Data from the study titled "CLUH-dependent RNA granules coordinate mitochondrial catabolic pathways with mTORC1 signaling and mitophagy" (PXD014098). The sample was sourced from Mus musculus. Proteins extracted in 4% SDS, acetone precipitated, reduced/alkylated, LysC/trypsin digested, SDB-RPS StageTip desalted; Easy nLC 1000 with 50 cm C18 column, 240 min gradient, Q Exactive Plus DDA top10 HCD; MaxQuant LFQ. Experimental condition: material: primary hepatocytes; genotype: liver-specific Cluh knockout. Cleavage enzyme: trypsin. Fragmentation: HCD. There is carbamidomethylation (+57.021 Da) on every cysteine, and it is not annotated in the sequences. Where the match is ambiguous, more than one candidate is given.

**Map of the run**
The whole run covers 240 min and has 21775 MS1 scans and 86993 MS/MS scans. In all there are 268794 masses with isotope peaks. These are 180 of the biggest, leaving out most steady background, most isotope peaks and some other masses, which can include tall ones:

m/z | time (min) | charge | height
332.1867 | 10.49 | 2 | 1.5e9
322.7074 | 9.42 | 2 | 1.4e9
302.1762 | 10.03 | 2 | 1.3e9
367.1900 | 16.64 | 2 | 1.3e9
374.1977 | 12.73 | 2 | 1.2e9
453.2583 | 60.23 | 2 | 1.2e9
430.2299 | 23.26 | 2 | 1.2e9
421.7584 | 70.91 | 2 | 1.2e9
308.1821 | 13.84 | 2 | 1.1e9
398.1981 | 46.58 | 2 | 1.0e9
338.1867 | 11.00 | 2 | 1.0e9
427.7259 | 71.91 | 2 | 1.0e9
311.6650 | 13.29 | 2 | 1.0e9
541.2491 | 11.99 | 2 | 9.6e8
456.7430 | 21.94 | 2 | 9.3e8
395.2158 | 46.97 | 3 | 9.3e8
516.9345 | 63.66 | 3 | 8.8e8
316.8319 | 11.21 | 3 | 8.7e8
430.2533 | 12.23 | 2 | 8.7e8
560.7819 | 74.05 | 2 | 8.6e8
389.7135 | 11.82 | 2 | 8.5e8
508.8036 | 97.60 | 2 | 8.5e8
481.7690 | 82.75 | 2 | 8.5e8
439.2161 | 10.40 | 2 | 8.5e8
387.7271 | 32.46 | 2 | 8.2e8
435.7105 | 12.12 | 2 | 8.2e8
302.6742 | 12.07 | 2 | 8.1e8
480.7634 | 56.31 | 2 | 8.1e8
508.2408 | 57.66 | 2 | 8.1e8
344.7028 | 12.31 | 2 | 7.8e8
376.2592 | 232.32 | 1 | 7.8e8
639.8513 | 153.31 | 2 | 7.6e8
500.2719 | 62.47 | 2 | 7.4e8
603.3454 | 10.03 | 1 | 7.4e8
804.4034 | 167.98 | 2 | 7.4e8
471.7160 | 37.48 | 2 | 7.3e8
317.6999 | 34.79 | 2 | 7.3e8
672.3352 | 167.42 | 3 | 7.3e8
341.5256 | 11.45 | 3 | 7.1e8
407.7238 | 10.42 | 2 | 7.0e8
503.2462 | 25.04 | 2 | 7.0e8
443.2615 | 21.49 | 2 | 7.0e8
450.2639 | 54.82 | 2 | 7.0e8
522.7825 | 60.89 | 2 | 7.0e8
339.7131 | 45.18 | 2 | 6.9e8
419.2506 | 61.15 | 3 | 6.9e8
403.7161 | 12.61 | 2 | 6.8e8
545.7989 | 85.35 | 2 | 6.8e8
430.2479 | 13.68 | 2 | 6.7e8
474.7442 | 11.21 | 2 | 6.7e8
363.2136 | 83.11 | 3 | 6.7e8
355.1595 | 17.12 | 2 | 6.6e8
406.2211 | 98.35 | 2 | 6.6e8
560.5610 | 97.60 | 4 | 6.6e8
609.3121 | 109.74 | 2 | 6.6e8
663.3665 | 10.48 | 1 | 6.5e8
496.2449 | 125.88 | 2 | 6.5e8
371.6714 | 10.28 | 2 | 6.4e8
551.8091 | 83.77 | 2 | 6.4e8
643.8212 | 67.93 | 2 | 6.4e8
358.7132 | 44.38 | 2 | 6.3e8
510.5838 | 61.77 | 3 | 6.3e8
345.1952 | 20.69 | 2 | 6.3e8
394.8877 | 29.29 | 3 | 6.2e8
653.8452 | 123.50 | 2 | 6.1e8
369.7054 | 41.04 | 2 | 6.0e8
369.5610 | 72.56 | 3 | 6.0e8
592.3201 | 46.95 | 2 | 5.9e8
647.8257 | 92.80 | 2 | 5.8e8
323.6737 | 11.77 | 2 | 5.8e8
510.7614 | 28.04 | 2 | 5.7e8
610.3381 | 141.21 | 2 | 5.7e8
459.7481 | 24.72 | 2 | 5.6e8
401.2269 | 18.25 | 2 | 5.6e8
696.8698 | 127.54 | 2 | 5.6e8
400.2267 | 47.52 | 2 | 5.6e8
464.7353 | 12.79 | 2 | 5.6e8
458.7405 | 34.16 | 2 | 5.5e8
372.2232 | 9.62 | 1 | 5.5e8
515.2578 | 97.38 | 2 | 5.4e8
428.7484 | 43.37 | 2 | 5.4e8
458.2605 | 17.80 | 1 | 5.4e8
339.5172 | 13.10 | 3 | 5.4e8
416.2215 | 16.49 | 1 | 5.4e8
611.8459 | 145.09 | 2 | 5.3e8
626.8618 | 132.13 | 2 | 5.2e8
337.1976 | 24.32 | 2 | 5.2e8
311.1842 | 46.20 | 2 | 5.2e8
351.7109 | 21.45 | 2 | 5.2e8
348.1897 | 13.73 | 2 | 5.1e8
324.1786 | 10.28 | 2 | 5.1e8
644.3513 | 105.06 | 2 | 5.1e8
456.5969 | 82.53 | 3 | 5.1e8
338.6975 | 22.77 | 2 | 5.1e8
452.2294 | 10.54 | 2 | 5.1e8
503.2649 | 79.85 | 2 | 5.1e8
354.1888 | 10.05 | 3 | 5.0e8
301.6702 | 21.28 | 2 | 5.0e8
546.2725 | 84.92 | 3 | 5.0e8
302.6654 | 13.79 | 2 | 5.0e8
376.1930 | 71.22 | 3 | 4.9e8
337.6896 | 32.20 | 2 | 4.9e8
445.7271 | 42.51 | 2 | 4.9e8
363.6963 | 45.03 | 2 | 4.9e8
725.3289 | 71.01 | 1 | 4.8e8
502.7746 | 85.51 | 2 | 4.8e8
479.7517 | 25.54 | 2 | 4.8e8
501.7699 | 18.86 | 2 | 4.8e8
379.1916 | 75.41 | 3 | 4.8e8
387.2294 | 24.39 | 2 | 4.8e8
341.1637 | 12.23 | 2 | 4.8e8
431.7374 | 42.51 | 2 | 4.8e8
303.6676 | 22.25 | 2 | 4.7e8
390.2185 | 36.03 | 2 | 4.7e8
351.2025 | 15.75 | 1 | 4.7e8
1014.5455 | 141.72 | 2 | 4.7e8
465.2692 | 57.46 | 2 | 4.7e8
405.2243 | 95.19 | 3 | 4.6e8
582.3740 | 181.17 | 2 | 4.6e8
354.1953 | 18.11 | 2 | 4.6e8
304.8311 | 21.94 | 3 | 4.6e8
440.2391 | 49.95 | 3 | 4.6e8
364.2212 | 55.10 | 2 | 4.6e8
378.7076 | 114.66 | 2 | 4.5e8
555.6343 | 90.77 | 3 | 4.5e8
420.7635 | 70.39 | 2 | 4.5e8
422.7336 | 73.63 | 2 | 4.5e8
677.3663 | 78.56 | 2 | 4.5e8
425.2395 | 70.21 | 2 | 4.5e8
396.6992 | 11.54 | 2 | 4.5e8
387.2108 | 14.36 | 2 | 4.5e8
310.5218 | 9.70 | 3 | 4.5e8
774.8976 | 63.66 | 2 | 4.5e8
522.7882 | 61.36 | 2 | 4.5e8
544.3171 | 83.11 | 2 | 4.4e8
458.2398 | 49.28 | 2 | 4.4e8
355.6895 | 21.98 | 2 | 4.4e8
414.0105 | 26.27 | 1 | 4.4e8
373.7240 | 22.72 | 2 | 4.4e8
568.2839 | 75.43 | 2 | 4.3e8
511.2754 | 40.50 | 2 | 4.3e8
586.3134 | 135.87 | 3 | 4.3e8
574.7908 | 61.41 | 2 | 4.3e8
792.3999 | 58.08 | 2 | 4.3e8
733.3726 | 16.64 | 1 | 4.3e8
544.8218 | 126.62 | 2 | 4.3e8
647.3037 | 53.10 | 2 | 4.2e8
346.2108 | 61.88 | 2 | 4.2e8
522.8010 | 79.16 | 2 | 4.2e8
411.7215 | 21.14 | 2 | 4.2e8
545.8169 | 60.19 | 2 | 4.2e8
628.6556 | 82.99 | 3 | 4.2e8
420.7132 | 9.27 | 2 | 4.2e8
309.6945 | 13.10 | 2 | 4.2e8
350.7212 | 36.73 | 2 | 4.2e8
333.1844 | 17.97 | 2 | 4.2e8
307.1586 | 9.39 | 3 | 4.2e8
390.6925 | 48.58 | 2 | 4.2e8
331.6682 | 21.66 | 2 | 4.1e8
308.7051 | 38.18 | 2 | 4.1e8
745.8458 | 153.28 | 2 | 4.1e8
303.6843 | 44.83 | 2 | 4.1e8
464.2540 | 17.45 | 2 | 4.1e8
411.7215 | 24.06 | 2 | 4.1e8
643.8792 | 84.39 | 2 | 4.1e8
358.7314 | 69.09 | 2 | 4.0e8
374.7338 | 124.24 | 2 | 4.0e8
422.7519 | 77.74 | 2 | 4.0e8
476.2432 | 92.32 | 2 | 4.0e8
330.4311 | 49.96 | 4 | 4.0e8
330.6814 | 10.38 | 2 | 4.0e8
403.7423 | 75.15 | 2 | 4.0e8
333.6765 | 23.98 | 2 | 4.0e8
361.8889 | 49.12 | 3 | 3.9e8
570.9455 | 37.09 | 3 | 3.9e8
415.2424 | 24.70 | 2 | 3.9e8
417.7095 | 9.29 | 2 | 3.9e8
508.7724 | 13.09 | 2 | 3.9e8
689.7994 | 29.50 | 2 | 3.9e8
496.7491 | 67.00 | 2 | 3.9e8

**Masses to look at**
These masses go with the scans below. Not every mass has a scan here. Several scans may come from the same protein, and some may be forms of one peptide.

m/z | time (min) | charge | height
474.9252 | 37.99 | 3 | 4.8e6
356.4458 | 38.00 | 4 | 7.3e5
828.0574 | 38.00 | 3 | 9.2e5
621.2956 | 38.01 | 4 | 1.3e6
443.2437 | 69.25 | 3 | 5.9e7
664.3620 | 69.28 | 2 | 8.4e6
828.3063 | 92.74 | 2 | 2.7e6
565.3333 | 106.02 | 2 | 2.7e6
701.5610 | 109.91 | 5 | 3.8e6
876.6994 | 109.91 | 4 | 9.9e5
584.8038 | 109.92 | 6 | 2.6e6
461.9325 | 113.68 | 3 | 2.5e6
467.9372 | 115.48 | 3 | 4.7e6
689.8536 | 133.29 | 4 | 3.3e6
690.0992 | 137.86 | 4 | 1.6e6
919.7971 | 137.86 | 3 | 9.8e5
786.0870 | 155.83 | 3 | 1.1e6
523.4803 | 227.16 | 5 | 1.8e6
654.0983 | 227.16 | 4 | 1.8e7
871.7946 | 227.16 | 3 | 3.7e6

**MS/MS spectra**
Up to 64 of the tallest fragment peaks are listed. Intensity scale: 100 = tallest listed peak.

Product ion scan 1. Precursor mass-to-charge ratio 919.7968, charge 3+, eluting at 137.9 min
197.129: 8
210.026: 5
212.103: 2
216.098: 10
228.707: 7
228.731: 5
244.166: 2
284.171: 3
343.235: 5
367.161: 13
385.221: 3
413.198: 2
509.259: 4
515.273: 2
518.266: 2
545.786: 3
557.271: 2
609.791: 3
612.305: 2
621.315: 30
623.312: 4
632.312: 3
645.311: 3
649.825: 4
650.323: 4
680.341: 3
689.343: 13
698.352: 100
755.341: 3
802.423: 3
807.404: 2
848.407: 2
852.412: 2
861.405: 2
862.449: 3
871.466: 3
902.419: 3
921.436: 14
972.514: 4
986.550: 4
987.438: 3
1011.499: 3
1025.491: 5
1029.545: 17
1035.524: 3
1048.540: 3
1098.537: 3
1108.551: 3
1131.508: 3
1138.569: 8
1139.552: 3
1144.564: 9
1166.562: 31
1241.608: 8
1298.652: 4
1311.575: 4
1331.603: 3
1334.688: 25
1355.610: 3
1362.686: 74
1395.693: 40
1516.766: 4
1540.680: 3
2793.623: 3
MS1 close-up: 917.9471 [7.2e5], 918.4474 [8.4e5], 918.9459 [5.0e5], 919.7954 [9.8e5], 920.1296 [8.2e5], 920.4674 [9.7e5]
Peptide call: SQVSIRYNSMPVPGPN(+0.98)GTILMETHK (very strong)
Matched peaks:
y2: 284.171
y3: 385.221
y5: 645.311
y7: 871.466
y8: 972.514
y9: 1029.545
y10: 1144.564
y11: 1241.608
y11++: 621.315
y12: 1298.652
y12++: 649.825
y13: 1395.693
y13++: 698.352
b2: 216.098
b9: 1035.524
b9++: 518.266
b10: 1166.562
b11++: 632.312
b12: 1362.686
b14: 1516.766
b15++: 807.404
y11-H2O++: 612.305
y13-H2O++: 689.343
b9-H2O++: 509.259
b11-H2O++: 623.312
b20-NH3++: 1048.540
a10: 1138.569
a12: 1334.688
internal PV: 197.129
internal PGPN(+0.98): 367.161
y12++ isotope: 650.323

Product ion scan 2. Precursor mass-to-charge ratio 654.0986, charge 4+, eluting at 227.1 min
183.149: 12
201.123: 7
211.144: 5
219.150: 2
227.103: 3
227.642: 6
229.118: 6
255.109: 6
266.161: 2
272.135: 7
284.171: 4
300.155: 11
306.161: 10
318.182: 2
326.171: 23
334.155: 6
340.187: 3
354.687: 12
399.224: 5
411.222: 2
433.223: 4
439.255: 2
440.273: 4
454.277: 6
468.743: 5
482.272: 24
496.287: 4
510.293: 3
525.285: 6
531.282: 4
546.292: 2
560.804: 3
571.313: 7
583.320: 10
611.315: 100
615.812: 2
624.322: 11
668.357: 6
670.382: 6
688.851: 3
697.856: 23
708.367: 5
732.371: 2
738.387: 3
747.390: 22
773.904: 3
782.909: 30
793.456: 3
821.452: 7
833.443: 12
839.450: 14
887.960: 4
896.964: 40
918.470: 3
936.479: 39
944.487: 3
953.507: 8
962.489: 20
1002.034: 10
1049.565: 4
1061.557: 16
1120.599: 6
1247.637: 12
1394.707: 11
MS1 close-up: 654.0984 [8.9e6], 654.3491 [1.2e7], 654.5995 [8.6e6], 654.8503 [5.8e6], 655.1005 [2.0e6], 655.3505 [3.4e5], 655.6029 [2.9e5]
Peptide call: DRPIEPLDLAVFWVEYVMRHK (very strong)
Matched peaks:
y2: 284.171
y3: 440.273
y4: 571.313
y5: 670.382
y6: 833.443
y7: 962.489
y8: 1061.557
y8++: 531.282
y9: 1247.637
y9++: 624.322
y10: 1394.707
y10++: 697.856
y11++: 747.390
y12++: 782.909
y13++: 839.450
y14++: 896.964
y15++: 953.507
y16++: 1002.034
y16+++: 668.357
b2: 272.135
b4: 482.272
b5: 611.315
b5++: 306.161
b6: 708.367
b6++: 354.687
b7: 821.452
b8: 936.479
b8++: 468.743
b9: 1049.565
b9++: 525.285
b10: 1120.599
b10++: 560.804
y2-H2O: 266.161
y9-NH3++: 615.812
y10-H2O++: 688.851
y11-H2O++: 738.387
y12-H2O++: 773.904
y14-H2O++: 887.960
b2-NH3: 255.109
b8-H2O: 918.470
a4: 454.277
a5: 583.320
a7: 793.456
internal PI-CO: 183.149
internal LD-CO: 201.123
internal PI: 211.144
internal EP: 227.103
internal LD: 229.118
internal DLA: 300.155
internal AVF: 318.182
internal PLD: 326.171
internal FW: 334.155
internal PIE: 340.187
internal DLAV: 399.224
internal VFW: 433.223
internal PLDL: 439.255
internal RPIE: 496.287
internal PLDLA: 510.293

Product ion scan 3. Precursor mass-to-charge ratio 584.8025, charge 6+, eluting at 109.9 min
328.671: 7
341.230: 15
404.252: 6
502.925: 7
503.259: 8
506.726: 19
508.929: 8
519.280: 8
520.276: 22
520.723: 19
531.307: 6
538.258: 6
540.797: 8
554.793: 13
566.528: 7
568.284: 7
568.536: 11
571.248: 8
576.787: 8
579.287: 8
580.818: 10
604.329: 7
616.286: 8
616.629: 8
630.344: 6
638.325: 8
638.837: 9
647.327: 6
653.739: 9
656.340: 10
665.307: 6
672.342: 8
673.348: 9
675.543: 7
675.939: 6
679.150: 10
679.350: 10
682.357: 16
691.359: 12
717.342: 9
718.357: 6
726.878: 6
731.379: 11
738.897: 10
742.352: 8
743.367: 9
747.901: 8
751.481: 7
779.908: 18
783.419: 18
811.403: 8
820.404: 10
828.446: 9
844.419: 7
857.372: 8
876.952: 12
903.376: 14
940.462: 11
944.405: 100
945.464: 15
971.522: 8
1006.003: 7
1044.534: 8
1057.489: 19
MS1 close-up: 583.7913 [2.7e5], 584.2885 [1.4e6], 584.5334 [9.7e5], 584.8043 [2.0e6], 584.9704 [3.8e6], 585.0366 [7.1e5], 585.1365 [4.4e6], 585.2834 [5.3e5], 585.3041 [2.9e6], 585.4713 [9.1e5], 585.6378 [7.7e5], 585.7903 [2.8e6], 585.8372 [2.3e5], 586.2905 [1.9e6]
Peptide call: IQDAHRLHHVSSLAWLDEHTLVTTSHDASVK (very strong)
Matched peaks:
y4: 404.252
y5: 519.280
y6: 656.340
y6++: 328.671
y7: 743.367
y8: 844.419
y9: 945.464
y10: 1044.534
y14+++: 508.929
y15++: 820.404
y16++: 876.952
b8: 971.522
b9++: 554.793
b10++: 604.329
b12++: 691.359
b13++: 747.901
b14++: 783.419
y6-H2O: 638.325
y15-H2O++: 811.403
b11-H2O++: 638.837
b12-H2O++: 682.357
b13-H2O++: 738.897

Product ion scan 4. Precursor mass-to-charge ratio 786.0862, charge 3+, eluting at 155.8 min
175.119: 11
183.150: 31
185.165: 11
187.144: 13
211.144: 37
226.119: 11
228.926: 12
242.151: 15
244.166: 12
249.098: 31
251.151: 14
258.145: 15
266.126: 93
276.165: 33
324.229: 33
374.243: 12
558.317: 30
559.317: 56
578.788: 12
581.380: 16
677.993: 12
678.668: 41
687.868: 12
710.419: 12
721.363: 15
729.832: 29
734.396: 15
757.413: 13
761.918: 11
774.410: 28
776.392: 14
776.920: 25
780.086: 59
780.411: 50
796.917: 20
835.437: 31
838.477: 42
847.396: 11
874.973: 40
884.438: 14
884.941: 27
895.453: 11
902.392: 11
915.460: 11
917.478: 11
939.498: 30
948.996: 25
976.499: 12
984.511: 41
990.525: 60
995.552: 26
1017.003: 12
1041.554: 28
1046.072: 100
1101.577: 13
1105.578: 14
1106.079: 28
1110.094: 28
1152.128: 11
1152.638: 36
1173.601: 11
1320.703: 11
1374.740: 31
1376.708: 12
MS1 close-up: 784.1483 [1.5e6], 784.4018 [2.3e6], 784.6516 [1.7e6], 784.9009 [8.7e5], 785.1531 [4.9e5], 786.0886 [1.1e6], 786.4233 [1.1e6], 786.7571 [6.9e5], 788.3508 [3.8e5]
Peptide call: HQTLQGVAFPISRDAFQALEK (very strong)
Matched peaks:
y12: 1374.740
y12++: 687.868
y14++: 796.917
y16++: 874.973
y18++: 995.552
y19++: 1046.072
y20++: 1110.094
b2: 266.126
b8: 835.437
b17++: 948.996
b18++: 984.511
b20++: 1105.578
y2-H2O: 258.145
y20-NH3++: 1101.577
b2-NH3: 249.098
prec-H2O+++: 780.086
prec-NH3+++: 780.411
b20++ isotope: 1106.079

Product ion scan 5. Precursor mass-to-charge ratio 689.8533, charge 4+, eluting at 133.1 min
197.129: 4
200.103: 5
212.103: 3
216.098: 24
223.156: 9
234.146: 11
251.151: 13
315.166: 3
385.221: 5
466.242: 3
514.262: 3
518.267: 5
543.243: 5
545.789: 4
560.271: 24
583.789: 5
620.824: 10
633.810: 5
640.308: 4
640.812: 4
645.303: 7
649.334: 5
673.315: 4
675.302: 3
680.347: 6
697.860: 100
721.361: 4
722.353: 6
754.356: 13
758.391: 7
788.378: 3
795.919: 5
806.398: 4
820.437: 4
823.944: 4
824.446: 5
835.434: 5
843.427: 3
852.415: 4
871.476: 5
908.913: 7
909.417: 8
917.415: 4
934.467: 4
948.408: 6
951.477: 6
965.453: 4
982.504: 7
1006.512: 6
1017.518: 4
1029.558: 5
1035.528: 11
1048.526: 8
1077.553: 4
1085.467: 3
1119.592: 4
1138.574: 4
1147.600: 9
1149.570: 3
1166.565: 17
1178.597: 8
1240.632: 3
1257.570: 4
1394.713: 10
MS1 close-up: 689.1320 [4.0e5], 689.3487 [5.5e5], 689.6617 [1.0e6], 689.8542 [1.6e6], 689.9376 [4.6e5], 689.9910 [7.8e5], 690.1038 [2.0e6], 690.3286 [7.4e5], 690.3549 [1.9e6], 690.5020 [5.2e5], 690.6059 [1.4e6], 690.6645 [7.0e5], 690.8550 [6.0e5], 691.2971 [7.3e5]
Relative to scan 1, this peptide measures about 0.98 Da lighter. Recurring here: that scan's b2, b9, b9++, b10, y3, y5, y7 and y9. Moved by the same mass, divided by the ion's charge: that scan's y11 to 1240.632, y11++ to 620.824, y12++ to 649.334, y13 to 1394.713, y13++ to 697.860.
Peptide call: SQVSIRYNSMPVPGPNGTILMETHK (very strong)
Matched peaks:
y3: 385.221
y4: 514.262
y5: 645.303
y6: 758.391
y7: 871.476
y9: 1029.558
y11: 1240.632
y11++: 620.824
y12++: 649.334
y13: 1394.713
y13++: 697.860
y15++: 795.919
b2: 216.098
b3: 315.166
b9: 1035.528
b9++: 518.267
b10: 1166.565
b10++: 583.789
y12-NH3++: 640.812
b8-NH3++: 466.242
b9-H2O: 1017.518
b13-H2O++: 721.361
b18-H2O++: 934.467
a10: 1138.574
internal PV: 197.129
internal PN: 212.103

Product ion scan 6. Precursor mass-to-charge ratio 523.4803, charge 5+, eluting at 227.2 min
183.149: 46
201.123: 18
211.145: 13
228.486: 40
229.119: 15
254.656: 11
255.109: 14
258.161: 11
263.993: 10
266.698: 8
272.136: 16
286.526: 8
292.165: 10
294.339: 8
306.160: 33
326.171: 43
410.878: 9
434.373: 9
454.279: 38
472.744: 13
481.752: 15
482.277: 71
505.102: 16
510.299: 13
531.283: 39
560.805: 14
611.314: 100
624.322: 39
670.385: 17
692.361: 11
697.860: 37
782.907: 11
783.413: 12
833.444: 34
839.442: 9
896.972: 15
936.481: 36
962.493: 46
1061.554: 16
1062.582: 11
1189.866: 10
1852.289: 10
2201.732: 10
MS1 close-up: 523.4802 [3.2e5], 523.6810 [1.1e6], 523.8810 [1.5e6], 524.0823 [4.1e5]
The same neutral mass as scan 2, in a different charge state and at about the same time. Recurring here: scan 2's y7, y8, y8++, y9++, y10++, y12++, y13++ and y14++.
Peptide call: DRPIEPLDLAVFWVEYVMRHK (very strong)
Matched peaks:
y5: 670.385
y6: 833.444
y7: 962.493
y7++: 481.752
y8: 1061.554
y8++: 531.283
y9++: 624.322
y10++: 697.860
y12++: 782.907
y13++: 839.442
y14++: 896.972
b2: 272.136
b4: 482.277
b5: 611.314
b5++: 306.160
b8: 936.481
b10++: 560.805
y7-H2O++: 472.744
b2-NH3: 255.109
a4: 454.279
internal PI-CO: 183.149
internal LD-CO: 201.123
internal PI: 211.145
internal LD: 229.119
internal PLD: 326.171
y12++ isotope: 783.413

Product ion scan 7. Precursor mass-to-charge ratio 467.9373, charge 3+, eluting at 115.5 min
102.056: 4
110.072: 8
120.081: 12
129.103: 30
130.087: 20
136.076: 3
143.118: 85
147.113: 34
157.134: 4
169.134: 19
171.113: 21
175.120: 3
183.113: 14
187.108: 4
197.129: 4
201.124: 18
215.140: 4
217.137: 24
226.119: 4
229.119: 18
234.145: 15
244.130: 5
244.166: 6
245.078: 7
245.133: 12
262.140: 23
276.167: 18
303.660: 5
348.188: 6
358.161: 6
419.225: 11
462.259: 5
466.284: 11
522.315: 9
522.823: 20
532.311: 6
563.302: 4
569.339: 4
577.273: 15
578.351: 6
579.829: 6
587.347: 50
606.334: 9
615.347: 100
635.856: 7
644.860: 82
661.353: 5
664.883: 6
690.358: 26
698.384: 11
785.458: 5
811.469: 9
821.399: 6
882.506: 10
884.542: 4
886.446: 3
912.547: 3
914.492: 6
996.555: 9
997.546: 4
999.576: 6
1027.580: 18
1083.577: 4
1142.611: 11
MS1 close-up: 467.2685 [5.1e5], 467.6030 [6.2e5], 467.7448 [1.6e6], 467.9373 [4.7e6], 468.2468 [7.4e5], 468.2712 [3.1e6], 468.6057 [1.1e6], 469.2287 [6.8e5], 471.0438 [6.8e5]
Peptide call: AVADRLLEIANSK at M+2 (very strong)
Matched peaks:
y1: 147.113
y2: 234.145
y3: 348.188
y4: 419.225
y5: 532.311
y6: 661.353
y9++: 522.315
y10++: 579.829
y11++: 615.347
y12++: 664.883
b2: 171.113
y1-H2O: 129.103
y1-NH3: 130.087
a2: 143.118
imm(E): 102.056

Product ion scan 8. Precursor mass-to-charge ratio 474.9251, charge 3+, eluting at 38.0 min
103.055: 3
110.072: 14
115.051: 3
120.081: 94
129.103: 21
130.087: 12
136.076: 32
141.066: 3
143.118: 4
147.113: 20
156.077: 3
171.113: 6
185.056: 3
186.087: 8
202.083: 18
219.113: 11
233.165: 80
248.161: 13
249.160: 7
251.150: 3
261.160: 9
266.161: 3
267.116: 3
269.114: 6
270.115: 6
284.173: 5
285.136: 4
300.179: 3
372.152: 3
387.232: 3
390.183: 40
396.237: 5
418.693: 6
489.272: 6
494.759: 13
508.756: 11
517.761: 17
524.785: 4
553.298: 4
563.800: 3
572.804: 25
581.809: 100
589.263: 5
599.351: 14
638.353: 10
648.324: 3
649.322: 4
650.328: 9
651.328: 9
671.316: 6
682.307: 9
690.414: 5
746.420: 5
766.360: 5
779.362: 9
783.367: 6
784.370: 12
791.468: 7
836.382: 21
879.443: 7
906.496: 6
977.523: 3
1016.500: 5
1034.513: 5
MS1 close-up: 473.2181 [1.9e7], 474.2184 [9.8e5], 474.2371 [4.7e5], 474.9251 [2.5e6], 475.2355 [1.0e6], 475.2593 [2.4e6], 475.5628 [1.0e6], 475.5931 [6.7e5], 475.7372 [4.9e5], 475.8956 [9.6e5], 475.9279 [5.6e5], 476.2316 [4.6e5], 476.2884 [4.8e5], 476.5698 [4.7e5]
Peptide call: FIGGAADTHRLHK (very strong)
Matched peaks:
y1: 147.113
y2: 284.173
y5: 690.414
y6: 791.468
y6++: 396.237
y7: 906.496
y8: 977.523
y8++: 489.272
y9++: 524.785
y10++: 553.298
y11++: 581.809
y12++: 638.353
b2: 261.160
y1-H2O: 129.103
y1-NH3: 130.087
y2-H2O: 266.161
y6-H2O++: 387.232
y11-H2O++: 572.804
a2: 233.165
internal GG: 115.051
internal IG-CO: 143.118
internal IG: 171.113
internal GGA: 186.087
internal LH: 251.150
imm(H): 110.072
imm(F): 120.081

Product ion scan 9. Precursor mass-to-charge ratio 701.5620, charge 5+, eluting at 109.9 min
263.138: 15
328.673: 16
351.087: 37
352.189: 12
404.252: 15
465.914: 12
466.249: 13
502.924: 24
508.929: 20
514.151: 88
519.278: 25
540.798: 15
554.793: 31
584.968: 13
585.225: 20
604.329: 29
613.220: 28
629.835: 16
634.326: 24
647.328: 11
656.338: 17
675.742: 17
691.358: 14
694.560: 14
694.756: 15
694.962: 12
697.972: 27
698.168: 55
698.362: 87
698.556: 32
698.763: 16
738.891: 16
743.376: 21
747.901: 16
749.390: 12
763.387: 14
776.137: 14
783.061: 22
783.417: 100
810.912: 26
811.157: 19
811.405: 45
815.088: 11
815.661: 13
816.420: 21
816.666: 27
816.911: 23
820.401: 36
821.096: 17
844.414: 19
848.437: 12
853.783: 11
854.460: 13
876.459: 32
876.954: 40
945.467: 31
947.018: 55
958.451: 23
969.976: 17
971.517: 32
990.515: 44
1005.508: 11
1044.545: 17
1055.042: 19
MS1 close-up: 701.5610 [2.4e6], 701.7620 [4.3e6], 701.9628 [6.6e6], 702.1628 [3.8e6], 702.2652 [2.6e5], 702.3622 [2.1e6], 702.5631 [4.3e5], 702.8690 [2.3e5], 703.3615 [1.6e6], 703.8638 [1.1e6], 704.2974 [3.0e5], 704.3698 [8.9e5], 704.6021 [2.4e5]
Same neutral mass as scan 3, at another charge and at about the same time. The peaks in common include that scan's y6++, y7, y8, y9, y10, y14+++, y15++ and y16++.
Peptide call: IQDAHRLHHVSSLAWLDEHTLVTTSHDASVK (very strong)
Matched peaks:
y4: 404.252
y5: 519.278
y6: 656.338
y6++: 328.673
y7: 743.376
y8: 844.414
y9: 945.467
y10: 1044.545
y12++: 629.835
y13++: 698.362
y13+++: 465.914
y14+++: 508.929
y15++: 820.401
y16++: 876.954
y16+++: 584.968
y17++: 969.976
y18++: 1005.508
b8: 971.517
b9++: 554.793
b10++: 604.329
b12++: 691.358
b13++: 747.901
b14++: 783.417
b15++: 876.459
b17++: 990.515
b18++: 1055.042
b19+++: 749.390
b20+++: 783.061
b22+++: 853.783
y15-H2O++: 811.405
b6-H2O++: 352.189
b13-H2O++: 738.891
prec-H2O^5: 697.972
prec-NH3^5: 698.168
y13+++ isotope: 466.249

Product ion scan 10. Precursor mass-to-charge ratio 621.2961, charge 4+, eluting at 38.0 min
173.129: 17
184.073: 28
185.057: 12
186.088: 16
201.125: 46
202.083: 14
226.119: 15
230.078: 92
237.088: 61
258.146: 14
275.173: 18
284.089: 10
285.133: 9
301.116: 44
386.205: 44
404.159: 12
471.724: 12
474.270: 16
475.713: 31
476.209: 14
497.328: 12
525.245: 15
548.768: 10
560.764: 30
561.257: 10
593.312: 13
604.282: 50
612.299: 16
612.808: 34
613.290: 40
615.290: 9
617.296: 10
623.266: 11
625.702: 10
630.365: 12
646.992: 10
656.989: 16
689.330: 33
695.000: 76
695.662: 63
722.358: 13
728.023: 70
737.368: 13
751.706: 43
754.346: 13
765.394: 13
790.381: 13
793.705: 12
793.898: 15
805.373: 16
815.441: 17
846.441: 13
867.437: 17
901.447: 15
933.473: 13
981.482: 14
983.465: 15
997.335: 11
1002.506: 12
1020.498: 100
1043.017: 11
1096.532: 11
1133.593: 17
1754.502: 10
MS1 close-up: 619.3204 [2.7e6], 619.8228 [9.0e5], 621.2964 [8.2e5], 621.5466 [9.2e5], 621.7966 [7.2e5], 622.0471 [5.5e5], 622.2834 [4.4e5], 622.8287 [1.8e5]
Peptide call: NDAVSGHSQSSAAHISSSEGVQAQK (very strong)
Matched peaks:
y2: 275.173
y4: 474.270
y6: 630.365
y8: 846.441
y9: 933.473
y10: 1020.498
y11: 1133.593
y16++: 793.898
y18++: 901.447
y19+++: 646.992
y21+++: 695.000
y22+++: 728.023
y23+++: 751.706
b2: 230.078
b3: 301.116
y2-NH3: 258.146
y10-H2O: 1002.506
b3-NH3: 284.089
a2: 202.083

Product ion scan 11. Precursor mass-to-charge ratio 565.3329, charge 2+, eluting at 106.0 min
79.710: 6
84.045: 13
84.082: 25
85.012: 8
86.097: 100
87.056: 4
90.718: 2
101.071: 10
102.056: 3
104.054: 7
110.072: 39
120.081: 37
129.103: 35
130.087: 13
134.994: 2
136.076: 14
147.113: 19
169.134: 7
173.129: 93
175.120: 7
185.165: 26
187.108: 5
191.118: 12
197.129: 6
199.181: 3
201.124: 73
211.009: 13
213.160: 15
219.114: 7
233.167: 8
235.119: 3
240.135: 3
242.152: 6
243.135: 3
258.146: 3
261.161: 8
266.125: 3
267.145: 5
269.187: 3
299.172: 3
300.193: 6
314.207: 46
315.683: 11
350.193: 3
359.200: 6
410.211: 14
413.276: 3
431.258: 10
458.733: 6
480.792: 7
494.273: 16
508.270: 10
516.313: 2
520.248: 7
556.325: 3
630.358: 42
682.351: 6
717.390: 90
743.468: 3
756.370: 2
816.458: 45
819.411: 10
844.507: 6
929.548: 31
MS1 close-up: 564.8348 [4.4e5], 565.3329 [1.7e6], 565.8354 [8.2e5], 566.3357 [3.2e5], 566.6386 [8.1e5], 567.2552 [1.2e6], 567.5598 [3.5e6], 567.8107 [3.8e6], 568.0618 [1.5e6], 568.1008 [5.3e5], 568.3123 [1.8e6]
Peptide call: SILVSPTGLSR (very strong)
Matched peaks:
y1: 175.120
y6: 630.358
y6++: 315.683
y7: 717.390
y7++: 359.200
y8: 816.458
y9: 929.548
b2: 201.124
b3: 314.207
b4: 413.276
y7-H2O++: 350.193
a2: 173.129
prec-H2O++: 556.325
internal LV-CO: 185.165
internal VS: 187.108
internal LV: 213.160
internal GLS-H2O: 240.135
internal GLS: 258.146
internal LVS: 300.193
imm(L/I): 86.097

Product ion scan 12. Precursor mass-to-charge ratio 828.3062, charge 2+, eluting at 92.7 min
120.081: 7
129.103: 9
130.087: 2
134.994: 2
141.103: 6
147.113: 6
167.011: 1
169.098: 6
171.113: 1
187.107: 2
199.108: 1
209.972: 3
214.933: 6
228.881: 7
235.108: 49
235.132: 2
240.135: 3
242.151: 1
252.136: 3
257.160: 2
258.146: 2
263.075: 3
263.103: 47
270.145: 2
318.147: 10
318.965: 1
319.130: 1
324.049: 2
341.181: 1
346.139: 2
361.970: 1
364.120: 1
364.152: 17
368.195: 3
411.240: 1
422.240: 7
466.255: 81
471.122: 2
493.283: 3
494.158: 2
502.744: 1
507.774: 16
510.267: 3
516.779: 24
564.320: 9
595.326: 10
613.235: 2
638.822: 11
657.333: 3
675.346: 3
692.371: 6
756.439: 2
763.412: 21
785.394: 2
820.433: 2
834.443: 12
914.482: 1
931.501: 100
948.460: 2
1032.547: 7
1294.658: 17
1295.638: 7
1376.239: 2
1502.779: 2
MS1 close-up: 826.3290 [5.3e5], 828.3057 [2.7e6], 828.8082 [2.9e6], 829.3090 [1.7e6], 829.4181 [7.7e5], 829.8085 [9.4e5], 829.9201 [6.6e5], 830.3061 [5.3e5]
Peptide call: not identified

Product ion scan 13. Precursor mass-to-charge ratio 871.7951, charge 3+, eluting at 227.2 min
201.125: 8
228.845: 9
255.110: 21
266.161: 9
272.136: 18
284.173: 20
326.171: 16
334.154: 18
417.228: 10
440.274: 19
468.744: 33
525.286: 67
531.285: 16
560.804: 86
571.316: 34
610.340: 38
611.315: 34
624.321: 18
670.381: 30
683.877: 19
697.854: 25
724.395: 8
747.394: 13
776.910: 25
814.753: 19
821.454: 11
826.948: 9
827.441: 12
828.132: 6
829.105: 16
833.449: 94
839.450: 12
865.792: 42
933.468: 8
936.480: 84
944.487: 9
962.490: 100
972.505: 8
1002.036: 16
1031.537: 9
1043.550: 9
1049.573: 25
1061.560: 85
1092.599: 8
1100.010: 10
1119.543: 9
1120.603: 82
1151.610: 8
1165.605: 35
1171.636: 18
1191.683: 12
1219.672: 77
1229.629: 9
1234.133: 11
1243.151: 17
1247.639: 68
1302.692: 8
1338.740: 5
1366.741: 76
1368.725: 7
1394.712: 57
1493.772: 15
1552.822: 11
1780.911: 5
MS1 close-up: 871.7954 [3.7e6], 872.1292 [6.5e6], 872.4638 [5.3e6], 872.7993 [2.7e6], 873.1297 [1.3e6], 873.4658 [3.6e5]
Same neutral mass as scan 6, in a different charge state and at about the same time. Recurring here: scan 6's y5, y6, y7, y8, y8++, y9++, y10++ and y13++.
Peptide call: DRPIEPLDLAVFWVEYVMRHK (very strong)
Matched peaks:
y2: 284.173
y3: 440.274
y4: 571.316
y5: 670.381
y6: 833.449
y6++: 417.228
y7: 962.490
y8: 1061.560
y8++: 531.285
y9: 1247.639
y9++: 624.321
y10: 1394.712
y10++: 697.854
y11: 1493.772
y11++: 747.394
y13++: 839.450
y16++: 1002.036
y19++: 1171.636
b2: 272.136
b5: 611.315
b7: 821.454
b8: 936.480
b8++: 468.744
b9: 1049.573
b9++: 525.286
b10: 1120.603
b10++: 560.804
b11: 1219.672
b11++: 610.340
b12: 1366.741
b12++: 683.877
b13: 1552.822
b13++: 776.910
b16++: 972.505
b19++: 1165.605
b20++: 1234.133
y2-H2O: 266.161
y7-H2O: 944.487
y8-H2O: 1043.550
y9-H2O: 1229.629
b2-NH3: 255.110
a11: 1191.683
a12: 1338.740
prec-H2O+++: 865.792
internal PLD: 326.171
internal FW: 334.154

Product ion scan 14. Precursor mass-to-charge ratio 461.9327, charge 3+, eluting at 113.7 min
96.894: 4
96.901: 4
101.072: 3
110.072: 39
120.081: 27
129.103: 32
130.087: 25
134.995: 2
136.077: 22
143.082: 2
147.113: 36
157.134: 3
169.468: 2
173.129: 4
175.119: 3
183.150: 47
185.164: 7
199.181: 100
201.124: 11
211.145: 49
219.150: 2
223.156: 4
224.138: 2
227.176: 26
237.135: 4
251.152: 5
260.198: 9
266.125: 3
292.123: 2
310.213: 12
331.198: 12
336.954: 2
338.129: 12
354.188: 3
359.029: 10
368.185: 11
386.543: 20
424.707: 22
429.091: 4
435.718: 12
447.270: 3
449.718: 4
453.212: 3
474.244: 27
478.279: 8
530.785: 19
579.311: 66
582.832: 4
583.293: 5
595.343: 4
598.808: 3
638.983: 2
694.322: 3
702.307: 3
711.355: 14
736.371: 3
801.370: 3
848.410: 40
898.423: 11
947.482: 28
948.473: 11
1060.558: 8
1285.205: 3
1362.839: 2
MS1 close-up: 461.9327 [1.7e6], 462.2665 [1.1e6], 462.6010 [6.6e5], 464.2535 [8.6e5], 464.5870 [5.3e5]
Peptide call: LLPLVHQCYLK (very strong)
Matched peaks:
y1: 147.113
y2: 260.198
y4: 583.293
y5: 711.355
y6: 848.410
y6++: 424.707
y7: 947.482
y7++: 474.244
y8: 1060.558
y8++: 530.785
y9++: 579.311
y9+++: 386.543
b2: 227.176
y1-H2O: 129.103
y1-NH3: 130.087
y5-NH3: 694.322
a2: 199.181
internal LP-CO: 183.150
internal LP: 211.145
internal VH: 237.135
internal HQ: 266.125
internal PLV: 310.213
internal PLVH: 447.270
internal LVHQ: 478.279
imm(Q): 101.072
imm(H): 110.072
imm(Y): 136.077

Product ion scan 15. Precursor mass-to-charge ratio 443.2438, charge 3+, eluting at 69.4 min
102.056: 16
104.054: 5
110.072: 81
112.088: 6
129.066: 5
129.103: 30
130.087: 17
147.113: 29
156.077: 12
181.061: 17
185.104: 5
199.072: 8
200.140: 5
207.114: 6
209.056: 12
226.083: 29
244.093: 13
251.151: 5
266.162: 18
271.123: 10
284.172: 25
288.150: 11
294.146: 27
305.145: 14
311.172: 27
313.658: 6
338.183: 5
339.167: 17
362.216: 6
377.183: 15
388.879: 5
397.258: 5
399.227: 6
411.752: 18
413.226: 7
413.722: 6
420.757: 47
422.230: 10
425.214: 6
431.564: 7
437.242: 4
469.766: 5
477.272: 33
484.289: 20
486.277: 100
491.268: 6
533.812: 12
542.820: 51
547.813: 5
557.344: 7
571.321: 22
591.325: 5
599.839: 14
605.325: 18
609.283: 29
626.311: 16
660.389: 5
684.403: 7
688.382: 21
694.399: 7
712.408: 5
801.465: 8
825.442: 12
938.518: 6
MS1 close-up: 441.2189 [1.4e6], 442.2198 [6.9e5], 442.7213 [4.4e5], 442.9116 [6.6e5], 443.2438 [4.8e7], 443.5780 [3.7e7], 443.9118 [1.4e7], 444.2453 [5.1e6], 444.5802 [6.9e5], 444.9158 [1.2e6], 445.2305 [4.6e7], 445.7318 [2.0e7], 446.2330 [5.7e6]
Peptide call: ENIMRLSSLHK (very strong)
Matched peaks:
y1: 147.113
y2: 284.172
y3: 397.258
y4: 484.289
y5: 571.321
y6: 684.403
y7++: 420.757
y8++: 486.277
y9++: 542.820
y9+++: 362.216
y10++: 599.839
b2: 244.093
y1-H2O: 129.103
y1-NH3: 130.087
y2-H2O: 266.162
y7-H2O++: 411.752
y8-H2O++: 477.272
y9-H2O++: 533.812
y10-NH3++: 591.325
b2-H2O: 226.083
b3-H2O: 339.167
b5-H2O: 626.311
b5-H2O++: 313.658
a1: 102.056
prec-H2O+++: 437.242
internal LH: 251.151
internal MR: 288.150
internal SLH: 338.183
internal SSLH: 425.214
imm(M): 104.054
imm(H): 110.072
imm(R-NH3): 112.088

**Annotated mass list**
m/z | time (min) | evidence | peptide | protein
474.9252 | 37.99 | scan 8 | FIGGAADTHRLHK | Glrx2
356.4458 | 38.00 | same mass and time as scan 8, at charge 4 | FIGGAADTHRLHK | Glrx2
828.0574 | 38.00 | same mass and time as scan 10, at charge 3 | NDAVSGHSQSSAAHISSSEGVQAQK | Rrp1b
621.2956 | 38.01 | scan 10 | NDAVSGHSQSSAAHISSSEGVQAQK | Rrp1b
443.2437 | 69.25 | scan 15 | ENIMRLSSLHK | Ugt1a1 (or a close relative)
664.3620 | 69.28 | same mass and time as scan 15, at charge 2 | ENIMRLSSLHK | Ugt1a1 (or a close relative)
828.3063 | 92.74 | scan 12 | unassigned | -
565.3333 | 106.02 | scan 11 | SILVSPTGLSR | Rrp1b
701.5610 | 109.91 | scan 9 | IQDAHRLHHVSSLAWLDEHTLVTTSHDASVK | Wdr1
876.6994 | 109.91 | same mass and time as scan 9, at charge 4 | IQDAHRLHHVSSLAWLDEHTLVTTSHDASVK | Wdr1
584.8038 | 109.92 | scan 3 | IQDAHRLHHVSSLAWLDEHTLVTTSHDASVK | Wdr1
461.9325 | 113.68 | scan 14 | LLPLVHQCYLK | Glrx2
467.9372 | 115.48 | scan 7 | AVADRLLEIANSK at M+2 | Rrp1b
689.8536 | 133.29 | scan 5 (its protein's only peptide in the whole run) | SQVSIRYNSMPVPGPNGTILMETHK | Slc31a1 (rests on one peptide)
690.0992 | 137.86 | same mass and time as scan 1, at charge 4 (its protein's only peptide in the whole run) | SQVSIRYNSMPVPGPN(+0.98)GTILMETHK | Slc31a1 (rests on one peptide)
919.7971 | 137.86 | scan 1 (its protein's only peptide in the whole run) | SQVSIRYNSMPVPGPN(+0.98)GTILMETHK | Slc31a1 (rests on one peptide)
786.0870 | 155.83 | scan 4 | HQTLQGVAFPISRDAFQALEK | Twf1
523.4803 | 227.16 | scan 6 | DRPIEPLDLAVFWVEYVMRHK | Ugt1a1 (or a close relative)
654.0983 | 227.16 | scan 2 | DRPIEPLDLAVFWVEYVMRHK | Ugt1a1 (or a close relative)
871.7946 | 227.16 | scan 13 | DRPIEPLDLAVFWVEYVMRHK | Ugt1a1 (or a close relative)

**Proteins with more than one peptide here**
- Scans 2, 6, 13 and 15: 2 peptides of UDP-glucuronosyltransferase 1A1 (Ugt1a1, Q63886). These scans cover residues 440-471 of its 535 residues. Each could also come from a close relative.
- Scans 7, 10 and 11: 3 peptides of Ribosomal RNA processing protein 1 homolog B (Rrp1b, Q91YK2). These scans cover residues 295-307, 479-503 and 668-678 of its 724 residues.
- Scans 8 and 14: 2 peptides of Glutaredoxin-2, mitochondrial (Glrx2, Q923X4). These scans cover residues 123-135 and 139-149 of its 156 residues.